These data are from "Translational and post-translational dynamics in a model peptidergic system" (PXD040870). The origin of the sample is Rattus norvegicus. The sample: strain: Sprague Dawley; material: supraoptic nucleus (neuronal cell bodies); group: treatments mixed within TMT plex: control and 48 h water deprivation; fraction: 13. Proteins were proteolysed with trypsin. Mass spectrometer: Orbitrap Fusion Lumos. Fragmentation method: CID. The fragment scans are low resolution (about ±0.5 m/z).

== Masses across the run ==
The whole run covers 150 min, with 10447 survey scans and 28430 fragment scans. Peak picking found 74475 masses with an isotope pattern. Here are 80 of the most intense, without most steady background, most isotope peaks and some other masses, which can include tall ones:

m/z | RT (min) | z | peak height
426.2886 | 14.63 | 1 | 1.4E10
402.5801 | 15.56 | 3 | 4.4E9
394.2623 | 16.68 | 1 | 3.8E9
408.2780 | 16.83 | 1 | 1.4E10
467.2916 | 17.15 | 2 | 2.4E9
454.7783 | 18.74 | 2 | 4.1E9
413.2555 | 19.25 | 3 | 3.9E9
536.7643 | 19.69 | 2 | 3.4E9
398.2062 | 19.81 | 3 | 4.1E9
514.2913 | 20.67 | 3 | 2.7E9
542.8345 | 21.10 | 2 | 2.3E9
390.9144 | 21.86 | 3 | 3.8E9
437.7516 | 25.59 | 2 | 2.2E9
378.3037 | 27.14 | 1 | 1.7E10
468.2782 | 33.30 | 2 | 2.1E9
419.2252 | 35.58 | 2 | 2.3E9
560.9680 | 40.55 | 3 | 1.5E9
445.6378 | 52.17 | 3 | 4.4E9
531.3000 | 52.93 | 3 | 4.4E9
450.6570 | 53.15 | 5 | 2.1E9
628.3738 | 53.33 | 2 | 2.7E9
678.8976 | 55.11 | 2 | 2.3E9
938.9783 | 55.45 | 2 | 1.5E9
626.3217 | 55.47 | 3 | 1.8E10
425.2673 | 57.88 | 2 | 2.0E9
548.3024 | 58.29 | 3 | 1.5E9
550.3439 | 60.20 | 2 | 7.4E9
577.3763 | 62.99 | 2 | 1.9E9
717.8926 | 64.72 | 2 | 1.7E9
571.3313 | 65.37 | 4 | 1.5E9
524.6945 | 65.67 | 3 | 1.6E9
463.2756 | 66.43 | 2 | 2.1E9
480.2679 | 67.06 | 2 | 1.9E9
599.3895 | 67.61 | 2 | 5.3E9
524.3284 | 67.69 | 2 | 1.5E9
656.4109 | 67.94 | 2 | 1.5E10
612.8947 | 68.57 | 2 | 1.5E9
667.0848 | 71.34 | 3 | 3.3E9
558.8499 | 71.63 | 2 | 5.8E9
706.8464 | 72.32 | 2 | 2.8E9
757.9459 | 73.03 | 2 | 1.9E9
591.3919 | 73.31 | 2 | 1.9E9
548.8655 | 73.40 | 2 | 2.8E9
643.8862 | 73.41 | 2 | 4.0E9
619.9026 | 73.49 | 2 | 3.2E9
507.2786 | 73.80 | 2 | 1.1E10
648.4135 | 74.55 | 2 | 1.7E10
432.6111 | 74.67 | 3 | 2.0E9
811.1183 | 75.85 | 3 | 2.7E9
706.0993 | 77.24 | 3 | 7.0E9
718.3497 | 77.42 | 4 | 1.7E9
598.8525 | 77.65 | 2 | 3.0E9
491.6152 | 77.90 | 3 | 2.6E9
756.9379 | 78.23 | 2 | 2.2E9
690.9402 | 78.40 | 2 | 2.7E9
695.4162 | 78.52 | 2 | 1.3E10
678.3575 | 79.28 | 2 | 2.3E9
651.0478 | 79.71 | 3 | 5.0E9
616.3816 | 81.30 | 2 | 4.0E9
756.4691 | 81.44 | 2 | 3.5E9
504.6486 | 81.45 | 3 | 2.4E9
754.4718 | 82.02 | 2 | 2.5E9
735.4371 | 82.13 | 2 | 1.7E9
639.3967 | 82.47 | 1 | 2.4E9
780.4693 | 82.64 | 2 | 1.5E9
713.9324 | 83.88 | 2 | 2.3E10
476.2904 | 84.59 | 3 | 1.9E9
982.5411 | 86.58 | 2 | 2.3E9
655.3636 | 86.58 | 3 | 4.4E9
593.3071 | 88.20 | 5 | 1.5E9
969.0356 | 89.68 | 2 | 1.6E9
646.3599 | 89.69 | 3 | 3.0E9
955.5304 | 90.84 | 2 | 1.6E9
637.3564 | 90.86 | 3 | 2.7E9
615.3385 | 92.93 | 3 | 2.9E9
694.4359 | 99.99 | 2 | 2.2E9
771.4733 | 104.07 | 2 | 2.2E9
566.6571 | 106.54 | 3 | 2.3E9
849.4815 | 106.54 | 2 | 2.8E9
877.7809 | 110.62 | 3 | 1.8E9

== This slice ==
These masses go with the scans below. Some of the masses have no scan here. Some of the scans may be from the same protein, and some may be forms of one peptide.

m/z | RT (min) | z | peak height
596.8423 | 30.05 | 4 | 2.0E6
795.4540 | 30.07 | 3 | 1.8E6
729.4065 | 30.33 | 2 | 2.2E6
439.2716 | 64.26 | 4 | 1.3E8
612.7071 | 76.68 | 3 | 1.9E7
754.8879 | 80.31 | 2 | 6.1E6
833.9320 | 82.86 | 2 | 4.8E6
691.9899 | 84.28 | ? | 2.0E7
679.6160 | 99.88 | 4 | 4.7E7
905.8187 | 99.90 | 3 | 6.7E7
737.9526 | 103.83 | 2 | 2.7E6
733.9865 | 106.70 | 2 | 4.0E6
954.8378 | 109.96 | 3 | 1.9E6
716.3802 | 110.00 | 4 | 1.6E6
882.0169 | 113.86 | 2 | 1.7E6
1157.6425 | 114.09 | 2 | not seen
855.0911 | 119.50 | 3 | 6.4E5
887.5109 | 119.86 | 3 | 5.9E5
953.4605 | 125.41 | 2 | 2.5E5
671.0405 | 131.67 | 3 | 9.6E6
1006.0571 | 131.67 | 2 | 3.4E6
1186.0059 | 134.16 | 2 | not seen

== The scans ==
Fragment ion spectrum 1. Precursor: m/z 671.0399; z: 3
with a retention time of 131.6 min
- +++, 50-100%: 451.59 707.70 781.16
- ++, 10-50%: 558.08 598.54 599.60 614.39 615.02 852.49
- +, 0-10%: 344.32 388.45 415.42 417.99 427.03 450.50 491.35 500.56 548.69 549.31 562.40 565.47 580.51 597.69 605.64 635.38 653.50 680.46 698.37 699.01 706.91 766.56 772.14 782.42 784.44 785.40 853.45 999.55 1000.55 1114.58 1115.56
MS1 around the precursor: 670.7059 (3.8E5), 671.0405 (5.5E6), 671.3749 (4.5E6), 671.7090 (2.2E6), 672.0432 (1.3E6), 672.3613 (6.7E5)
First choice: [TMTpro]-FLDTAFDLDAFK[TMTpro]
ID confidence: very high, 99%
Source protein: 2-oxoglutarate dehydrogenase complex component E1 (Ogdh, Q5XI78)
Peaks accounted for:
ion	m/z
b6-H2O++	491.35
b6++	500.56
b7++	558.08
y2	598.54
y2 isotope	599.60
b8++	614.39
b3	680.46
b10++	707.70
b11++	781.16
y4	784.44
y4 isotope	785.40
b5	852.49
b5 isotope	853.45
b6	999.55
b6 isotope	1000.55
b7	1114.58
b7 isotope	1115.56

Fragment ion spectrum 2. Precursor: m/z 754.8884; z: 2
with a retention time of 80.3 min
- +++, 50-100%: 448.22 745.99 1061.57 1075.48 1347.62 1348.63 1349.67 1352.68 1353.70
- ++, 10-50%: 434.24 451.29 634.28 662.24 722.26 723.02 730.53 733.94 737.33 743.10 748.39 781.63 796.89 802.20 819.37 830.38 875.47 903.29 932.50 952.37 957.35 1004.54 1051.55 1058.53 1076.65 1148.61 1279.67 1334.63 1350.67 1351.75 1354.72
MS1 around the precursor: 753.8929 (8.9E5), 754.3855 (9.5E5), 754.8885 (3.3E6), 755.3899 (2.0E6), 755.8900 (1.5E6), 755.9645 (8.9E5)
First choice: [TMTpro]-EAENAIESWR
ID confidence: very high, 99%
Source protein: F-actin-capping protein subunit alpha-2 (Capza2, Q3T1K5)
Peaks accounted for:
ion	m/z
b1	434.24
y3	448.22
b3	634.28
prec-H2O++	745.99
b4	748.39
b5	819.37
y7	875.47
b6	932.50
y8	1004.54
y9-NH3	1058.53
b7	1061.57
y9	1075.48
y9 isotope	1076.65
b8	1148.61
b9	1334.63

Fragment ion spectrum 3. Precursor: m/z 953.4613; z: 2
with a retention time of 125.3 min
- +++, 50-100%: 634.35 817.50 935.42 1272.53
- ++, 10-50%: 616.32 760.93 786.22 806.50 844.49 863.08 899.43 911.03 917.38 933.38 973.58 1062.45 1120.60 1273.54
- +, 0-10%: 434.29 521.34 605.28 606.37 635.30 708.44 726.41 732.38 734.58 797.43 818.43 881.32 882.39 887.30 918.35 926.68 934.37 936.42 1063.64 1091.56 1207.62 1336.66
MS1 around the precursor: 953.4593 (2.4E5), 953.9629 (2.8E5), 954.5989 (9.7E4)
First choice: [TMTpro]-ESIPLEFSEDC[Carbamidomethyl]LY
ID confidence: very high, 99%
Source protein: Carboxylesterase 1C (Ces1c, P10959)
Peaks accounted for:
ion	m/z
b1	434.29
b2	521.34
a3	606.37
b3-H2O	616.32
b3	634.35
b3 isotope	635.30
y6	786.22
b5	844.49
y7	933.38
y7 isotope	934.37
b6	973.58
y8	1062.45
y8 isotope	1063.64
b7	1120.60
b8	1207.62
y10	1272.53
y10 isotope	1273.54
b9	1336.66

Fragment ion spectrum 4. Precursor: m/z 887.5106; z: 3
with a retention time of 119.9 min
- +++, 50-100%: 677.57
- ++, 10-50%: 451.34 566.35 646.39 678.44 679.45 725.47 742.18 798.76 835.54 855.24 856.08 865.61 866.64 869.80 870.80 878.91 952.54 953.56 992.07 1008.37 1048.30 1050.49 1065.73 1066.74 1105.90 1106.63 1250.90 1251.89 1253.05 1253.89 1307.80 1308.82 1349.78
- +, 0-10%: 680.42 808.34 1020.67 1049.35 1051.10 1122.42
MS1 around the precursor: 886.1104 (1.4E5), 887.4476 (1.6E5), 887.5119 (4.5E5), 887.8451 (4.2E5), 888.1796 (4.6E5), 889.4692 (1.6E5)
First choice: [TMTpro]-ILDK[TMTpro]C[Carbamidomethyl]N[Deamidated]EIISWLDK[TMTpro]
ID confidence: very high, 98%
Source protein: Heat shock cognate 71 kDa protein (Hspa8, P63018)
Peaks accounted for:
ion	m/z
y1	451.34
y2	566.35
b3	646.39
b6++	677.57
y3	679.45
b7++	742.18
b8++	798.76
b9++	855.24
y4	865.61
y5	952.54
y5 isotope	953.56
y11++	1008.37
b12++	1048.30
y6 or y12++	1065.73
b13++	1105.90
y13++	1122.42
y8	1307.80
y8 isotope	1308.82

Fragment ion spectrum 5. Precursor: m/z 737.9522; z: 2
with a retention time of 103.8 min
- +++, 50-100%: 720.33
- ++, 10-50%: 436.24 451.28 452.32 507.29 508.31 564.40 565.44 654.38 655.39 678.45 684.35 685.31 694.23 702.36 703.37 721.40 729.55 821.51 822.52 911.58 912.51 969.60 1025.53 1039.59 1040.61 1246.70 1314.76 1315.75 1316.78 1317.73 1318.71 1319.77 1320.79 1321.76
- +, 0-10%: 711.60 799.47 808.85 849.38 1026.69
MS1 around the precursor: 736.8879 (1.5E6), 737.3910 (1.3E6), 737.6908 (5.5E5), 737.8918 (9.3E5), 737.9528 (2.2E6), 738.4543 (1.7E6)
First choice: [TMTpro]-MAFGSLLK[TMTpro]
ID confidence: very high, 99%
Source protein: 2-oxoglutarate dehydrogenase complex component E1 (Ogdh, Q5XI78) (or a close relative)
Peaks accounted for:
ion	m/z
b1	436.24
y1	451.28
y1 isotope	452.32
b2	507.29
y2	564.40
b3	654.38
y5	821.51
b6	911.58
y7	1039.59

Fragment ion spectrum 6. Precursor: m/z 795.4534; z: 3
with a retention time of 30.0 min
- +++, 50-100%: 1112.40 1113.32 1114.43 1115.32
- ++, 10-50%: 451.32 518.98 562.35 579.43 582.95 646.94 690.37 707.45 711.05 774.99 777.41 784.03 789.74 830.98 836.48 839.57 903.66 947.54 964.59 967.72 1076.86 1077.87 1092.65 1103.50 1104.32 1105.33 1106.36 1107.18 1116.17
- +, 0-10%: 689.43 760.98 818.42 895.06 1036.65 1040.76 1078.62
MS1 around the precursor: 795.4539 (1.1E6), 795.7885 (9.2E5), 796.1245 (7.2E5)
First choice: [TMTpro]-GK[TMTpro]QNQQQQEQQK[TMTpro]
ID confidence: very high, 99%
Source protein: Solute carrier family 22 member 6 (Slc22a6, O35956)
Peaks accounted for:
ion	m/z
y1	451.32
b4++	518.98
y2-NH3	562.35
y2	579.43
b5++	582.95
b6++	646.94
y3-H2O	689.43
y3	707.45
b7++	711.05
b8++	774.99
prec-H2O+++	789.74
y4-H2O	818.42
y4	836.48
b9++	839.57
b10++	903.66
y5-NH3	947.54
y5	964.59
b11++	967.72
b4	1036.65
y6	1092.65

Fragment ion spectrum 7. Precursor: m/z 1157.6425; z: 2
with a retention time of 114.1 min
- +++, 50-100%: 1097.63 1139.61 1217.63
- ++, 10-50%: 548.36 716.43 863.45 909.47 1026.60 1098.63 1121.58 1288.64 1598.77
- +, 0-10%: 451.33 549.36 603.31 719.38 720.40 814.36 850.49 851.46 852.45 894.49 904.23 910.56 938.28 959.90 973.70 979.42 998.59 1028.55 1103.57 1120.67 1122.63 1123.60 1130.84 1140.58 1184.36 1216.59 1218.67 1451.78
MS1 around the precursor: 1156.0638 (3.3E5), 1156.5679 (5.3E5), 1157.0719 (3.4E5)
First choice: [TMTpro]-GQLIFYAPPEWEQK[TMTpro]
ID confidence: very high, 99%
Source protein: Contactin-6 (Cntn6, P97528)
Peaks accounted for:
ion	m/z
y1	451.33
b3	603.31
b4	716.43
b5	863.45
y4	894.49
y12-H2O++	904.23
a6	998.59
b6	1026.60
b7	1097.63
b7 isotope	1098.63
y6-NH3	1103.57
y6	1120.67
y7	1217.63
y7 isotope	1218.67
y8	1288.64
y9	1451.78
y10	1598.77

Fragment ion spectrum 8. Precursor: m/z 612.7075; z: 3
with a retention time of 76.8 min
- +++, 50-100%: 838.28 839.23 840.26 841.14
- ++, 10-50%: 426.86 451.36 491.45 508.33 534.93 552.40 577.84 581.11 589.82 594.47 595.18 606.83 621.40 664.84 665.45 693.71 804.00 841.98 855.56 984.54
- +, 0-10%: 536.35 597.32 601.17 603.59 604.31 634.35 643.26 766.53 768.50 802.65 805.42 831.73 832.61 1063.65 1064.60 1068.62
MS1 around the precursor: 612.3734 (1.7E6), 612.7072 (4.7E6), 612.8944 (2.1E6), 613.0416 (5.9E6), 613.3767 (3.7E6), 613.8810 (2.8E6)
First choice: [TMTpro]-K[TMTpro]DESFLGK[TMTpro]
ID confidence: very high, 99%
Source protein: Parvin, beta (Parvb, A0A8I5Y6N4)
Peaks accounted for:
ion	m/z
b2++	426.86
y1	451.36
b3++	491.45
y2	508.33
b4++	534.93
prec-H2O+++	606.83
y3	621.40
b6++	664.84
b7++	693.71
y4	768.50
y5	855.56
y6	984.54
b4	1068.62

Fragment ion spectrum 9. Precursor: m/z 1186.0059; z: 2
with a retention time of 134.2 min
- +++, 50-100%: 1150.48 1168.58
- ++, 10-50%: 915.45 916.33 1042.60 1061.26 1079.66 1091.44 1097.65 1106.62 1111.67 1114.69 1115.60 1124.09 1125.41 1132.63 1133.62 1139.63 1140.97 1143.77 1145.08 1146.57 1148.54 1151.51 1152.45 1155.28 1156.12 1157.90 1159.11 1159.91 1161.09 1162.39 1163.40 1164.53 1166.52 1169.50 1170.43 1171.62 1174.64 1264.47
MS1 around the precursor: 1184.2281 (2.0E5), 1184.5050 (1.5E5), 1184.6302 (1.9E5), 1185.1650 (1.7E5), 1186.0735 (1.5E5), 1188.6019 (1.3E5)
First choice: no confident match

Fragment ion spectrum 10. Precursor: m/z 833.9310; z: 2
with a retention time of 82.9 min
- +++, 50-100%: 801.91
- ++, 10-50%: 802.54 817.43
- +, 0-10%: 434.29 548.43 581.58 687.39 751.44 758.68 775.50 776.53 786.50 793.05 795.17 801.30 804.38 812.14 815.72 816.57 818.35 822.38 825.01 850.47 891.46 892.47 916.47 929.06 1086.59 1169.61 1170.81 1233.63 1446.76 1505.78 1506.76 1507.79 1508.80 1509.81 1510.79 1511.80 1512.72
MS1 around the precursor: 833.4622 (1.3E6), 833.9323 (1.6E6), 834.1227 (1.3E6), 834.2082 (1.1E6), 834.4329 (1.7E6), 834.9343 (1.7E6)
First choice: [TMTpro]-EM[Oxidation]GIVPSWGGASR
ID confidence: high, 90%
Source protein: Ethylmalonyl-CoA decarboxylase (Echdc1, Q6AYG5)
Peaks accounted for:
ion	m/z
b1	434.29
b4	751.44
y8	817.43
y8 isotope	818.35
prec-H2O++	825.01
b5	850.47
y9	916.47
y11	1086.59

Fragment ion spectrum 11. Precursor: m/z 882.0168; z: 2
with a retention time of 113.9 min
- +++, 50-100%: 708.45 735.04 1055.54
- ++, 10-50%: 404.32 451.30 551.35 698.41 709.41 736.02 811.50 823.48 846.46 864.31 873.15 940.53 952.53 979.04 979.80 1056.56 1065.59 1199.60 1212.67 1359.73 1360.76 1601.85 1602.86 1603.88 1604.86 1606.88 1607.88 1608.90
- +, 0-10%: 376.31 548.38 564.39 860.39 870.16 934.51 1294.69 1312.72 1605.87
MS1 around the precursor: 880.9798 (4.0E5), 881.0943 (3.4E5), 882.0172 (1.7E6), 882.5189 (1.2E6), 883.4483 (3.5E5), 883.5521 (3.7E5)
First choice: [TMTpro]-VFFLEDGSLK[TMTpro]
ID confidence: very high, 99%
Source protein: Contactin-6 (Cntn6, P97528)
Peaks accounted for:
ion	m/z
a1	376.31
b1	404.32
y1	451.30
b2	551.35
y2	564.39
b3	698.41
y4	708.45
y4 isotope	709.41
b4	811.50
y5	823.48
prec-H2O++	873.15
y6-H2O	934.51
b5	940.53
y6	952.53
b6	1055.54
b6 isotope	1056.56
y7	1065.59
b8	1199.60
y8	1212.67
b9-H2O	1294.69
b9	1312.72
y9	1359.73
y9 isotope	1360.76

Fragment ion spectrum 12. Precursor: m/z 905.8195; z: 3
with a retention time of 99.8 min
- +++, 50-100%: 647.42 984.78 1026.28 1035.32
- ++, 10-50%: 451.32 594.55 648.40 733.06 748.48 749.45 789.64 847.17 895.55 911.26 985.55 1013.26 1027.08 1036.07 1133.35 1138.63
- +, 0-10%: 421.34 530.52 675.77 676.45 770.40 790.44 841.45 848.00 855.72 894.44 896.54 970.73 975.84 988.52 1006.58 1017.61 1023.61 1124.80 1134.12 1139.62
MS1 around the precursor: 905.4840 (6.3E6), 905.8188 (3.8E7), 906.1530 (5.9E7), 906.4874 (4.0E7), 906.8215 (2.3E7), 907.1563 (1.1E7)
First choice: [TMTpro]-EGAAHAFAQYNLDQFTPVK[TMTpro]
ID confidence: very high, 99%
Source protein: F-actin-capping protein subunit alpha-2 (Capza2, Q3T1K5)
Peaks accounted for:
ion	m/z
b6++	421.34
y1	451.32
b8++	530.52
b9++	594.55
y3	647.42
y3 isotope	648.40
b10++	675.77
b11++	733.06
y4	748.48
y4 isotope	749.45
b5	770.40
b12++	789.64
b6	841.45
b13++	847.17
y5	895.55
y5 isotope	896.54
b14++	911.26
b15++	984.78
b7	988.52
y6-NH3	1006.58
y6	1023.61
b16++	1035.32
b18++	1133.35
y7	1138.63
y7 isotope	1139.62

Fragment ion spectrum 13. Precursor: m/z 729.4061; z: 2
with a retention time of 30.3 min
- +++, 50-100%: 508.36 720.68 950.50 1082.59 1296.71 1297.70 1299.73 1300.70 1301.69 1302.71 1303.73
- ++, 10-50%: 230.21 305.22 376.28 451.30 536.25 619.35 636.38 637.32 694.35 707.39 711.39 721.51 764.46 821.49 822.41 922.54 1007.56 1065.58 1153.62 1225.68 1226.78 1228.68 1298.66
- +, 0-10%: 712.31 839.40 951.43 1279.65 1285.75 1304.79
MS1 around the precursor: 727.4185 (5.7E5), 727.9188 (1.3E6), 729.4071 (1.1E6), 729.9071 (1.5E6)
First choice: [TMTpro]-AC[Carbamidomethyl]TGQQGK[TMTpro]
ID confidence: very high, 99%
Source protein: ubiquitinyl hydrolase 1 (Usp31, D3ZU27)
Peaks accounted for:
ion	m/z
b1	376.28
y1	451.30
y2	508.36
b2	536.25
b3-H2O or y3-NH3	619.35
y3	636.38
b3	637.32
b4	694.35
prec-H2O++	720.68
y4	764.46
y5	821.49
b5	822.41
y6	922.54
b6	950.50
b6 isotope	951.43
b7	1007.56
y7-NH3	1065.58
y7	1082.59

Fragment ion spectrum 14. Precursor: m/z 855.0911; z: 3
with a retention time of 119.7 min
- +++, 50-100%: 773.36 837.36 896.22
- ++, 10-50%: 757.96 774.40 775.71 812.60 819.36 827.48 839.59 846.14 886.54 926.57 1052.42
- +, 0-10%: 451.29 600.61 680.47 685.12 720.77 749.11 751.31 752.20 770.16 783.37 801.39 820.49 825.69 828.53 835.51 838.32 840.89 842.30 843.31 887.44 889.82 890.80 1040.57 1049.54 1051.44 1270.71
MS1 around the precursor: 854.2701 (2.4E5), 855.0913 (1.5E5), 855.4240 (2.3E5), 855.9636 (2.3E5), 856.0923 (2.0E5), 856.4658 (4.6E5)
First choice: [TMTpro]-DFLFVNTEDEYIPDAESVR
ID confidence: high, 90%
Source protein: ubiquitinyl hydrolase 1 (Usp31, D3ZU27)
Peaks accounted for:
ion	m/z
b3	680.47
b10-H2O++	749.11
b10++	757.96
y7	773.36
y7 isotope	774.40
y14++	819.36
b4	827.48
b4 isotope	828.53
b11++	839.59
y8	886.54
y8 isotope	887.44
b12++	896.22
b5	926.57
b6	1040.57
y9	1049.54
b8	1270.71

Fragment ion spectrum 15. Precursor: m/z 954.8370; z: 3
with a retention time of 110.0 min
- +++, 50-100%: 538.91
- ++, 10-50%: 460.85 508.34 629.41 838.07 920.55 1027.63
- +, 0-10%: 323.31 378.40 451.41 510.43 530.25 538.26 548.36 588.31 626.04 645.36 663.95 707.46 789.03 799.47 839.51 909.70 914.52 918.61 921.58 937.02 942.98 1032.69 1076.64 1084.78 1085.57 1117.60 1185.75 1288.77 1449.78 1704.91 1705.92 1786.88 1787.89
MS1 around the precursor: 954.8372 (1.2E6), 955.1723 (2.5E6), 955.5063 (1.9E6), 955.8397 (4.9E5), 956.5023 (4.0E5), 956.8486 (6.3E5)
First choice: [TMTpro]-GPAVGIDLGTTYSC[Trioxidation]VGVFQHGK[TMTpro]
ID confidence: high, 90%
Source protein: Heat shock cognate 71 kDa protein (Hspa8, P63018)
Peaks accounted for:
ion	m/z
y3++	323.31
y1	451.41
y5++	460.85
y2	508.34
y6++	510.43
b3	530.25
y7++	538.91
y8++ or y13-NH3+++	588.31
b4	629.41
y3	645.36
y9++	663.95
y10++	707.46
y11++	789.03
b6	799.47
y12++	839.51
y14-H2O++	909.70
b7	914.52
y14++	918.61
y5	920.55
y5 isotope	921.58
b8	1027.63
y16++	1032.69
y7	1076.64
b9	1084.78
y18++	1117.60
b10	1185.75
b12	1449.78
b15	1786.88
b15 isotope	1787.89

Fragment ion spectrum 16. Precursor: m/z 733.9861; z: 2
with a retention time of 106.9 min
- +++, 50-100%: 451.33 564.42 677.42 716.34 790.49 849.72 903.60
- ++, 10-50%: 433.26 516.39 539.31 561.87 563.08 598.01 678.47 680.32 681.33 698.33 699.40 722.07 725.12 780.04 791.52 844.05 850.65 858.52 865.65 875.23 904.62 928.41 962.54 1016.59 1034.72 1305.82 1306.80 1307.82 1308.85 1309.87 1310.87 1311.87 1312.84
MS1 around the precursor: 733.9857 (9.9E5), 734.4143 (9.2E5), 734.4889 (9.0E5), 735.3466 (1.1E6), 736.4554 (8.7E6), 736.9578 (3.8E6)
First choice: [TMTpro]-QMLLILK[TMTpro]
ID confidence: very high, 98%
Source protein: AarF domain-containing protein kinase 1 (Adck1, A0A8I5Y874)
Peaks accounted for:
ion	m/z
b1	433.26
y1	451.33
y2	564.42
b3 or y3	677.42
prec-H2O++	725.12
y4 or b4	790.49
y5 or b5	903.60
b6	1016.59
y6	1034.72

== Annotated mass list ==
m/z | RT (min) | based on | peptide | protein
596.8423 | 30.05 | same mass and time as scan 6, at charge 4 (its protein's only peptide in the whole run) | [TMTpro]-GK[TMTpro]QNQQQQEQQK[TMTpro] | Slc22a6 (rests on one peptide)
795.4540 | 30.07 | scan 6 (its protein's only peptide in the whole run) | [TMTpro]-GK[TMTpro]QNQQQQEQQK[TMTpro] | Slc22a6 (rests on one peptide)
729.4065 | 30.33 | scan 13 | [TMTpro]-AC[Carbamidomethyl]TGQQGK[TMTpro] | Usp31
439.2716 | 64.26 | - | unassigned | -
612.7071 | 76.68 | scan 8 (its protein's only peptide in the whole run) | [TMTpro]-K[TMTpro]DESFLGK[TMTpro] | Parvb (rests on one peptide)
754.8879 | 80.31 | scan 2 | [TMTpro]-EAENAIESWR | Capza2
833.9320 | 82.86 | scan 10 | [TMTpro]-EM[Oxidation]GIVPSWGGASR | Echdc1
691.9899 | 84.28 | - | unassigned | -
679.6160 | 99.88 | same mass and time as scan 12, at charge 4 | [TMTpro]-EGAAHAFAQYNLDQFTPVK[TMTpro] | Capza2
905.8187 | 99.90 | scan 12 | [TMTpro]-EGAAHAFAQYNLDQFTPVK[TMTpro] | Capza2
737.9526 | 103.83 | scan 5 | [TMTpro]-MAFGSLLK[TMTpro] | Ogdh (or a close relative)
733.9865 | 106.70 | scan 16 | [TMTpro]-QMLLILK[TMTpro] | Adck1
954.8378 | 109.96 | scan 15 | [TMTpro]-GPAVGIDLGTTYSC[Trioxidation]VGVFQHGK[TMTpro] | Hspa8
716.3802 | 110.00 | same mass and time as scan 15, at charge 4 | [TMTpro]-GPAVGIDLGTTYSC[Trioxidation]VGVFQHGK[TMTpro] | Hspa8
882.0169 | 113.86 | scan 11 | [TMTpro]-VFFLEDGSLK[TMTpro] | Cntn6
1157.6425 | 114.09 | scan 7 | [TMTpro]-GQLIFYAPPEWEQK[TMTpro] | Cntn6
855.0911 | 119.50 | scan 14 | [TMTpro]-DFLFVNTEDEYIPDAESVR | Usp31
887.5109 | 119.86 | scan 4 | [TMTpro]-ILDK[TMTpro]C[Carbamidomethyl]N[Deamidated]EIISWLDK[TMTpro] | Hspa8
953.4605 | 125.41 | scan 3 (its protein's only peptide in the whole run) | [TMTpro]-ESIPLEFSEDC[Carbamidomethyl]LY | Ces1c (rests on one peptide)
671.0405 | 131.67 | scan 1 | [TMTpro]-FLDTAFDLDAFK[TMTpro] | Ogdh
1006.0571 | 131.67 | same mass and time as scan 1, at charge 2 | [TMTpro]-FLDTAFDLDAFK[TMTpro] | Ogdh
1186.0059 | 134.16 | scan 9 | unassigned | -

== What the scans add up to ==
- Scans 1 and 5: 2 peptides of 2-oxoglutarate dehydrogenase complex component E1 (Ogdh, Q5XI78). These scans cover residues 659-666 and 1009-1020 of its 1023 residues. 1 of the peptides could also come from a close relative.
- Scans 2 and 12: 2 peptides of F-actin-capping protein subunit alpha-2 (Capza2, Q3T1K5). These scans cover residues 48-66 and 112-121 of its 286 residues.
- Scans 4 and 15: 2 peptides of Heat shock cognate 71 kDa protein (Hspa8, P63018). These scans cover residues 4-25 and 570-583 of its 646 residues.
- Scans 7 and 11: 2 peptides of Contactin-6 (Cntn6, P97528). These scans cover residues 310-323 and 456-465 of its 1028 residues.
- Scans 13 and 14: 2 peptides of ubiquitinyl hydrolase 1 (Usp31, D3ZU27). These scans cover residues 460-467 and 562-580 of its 1349 residues.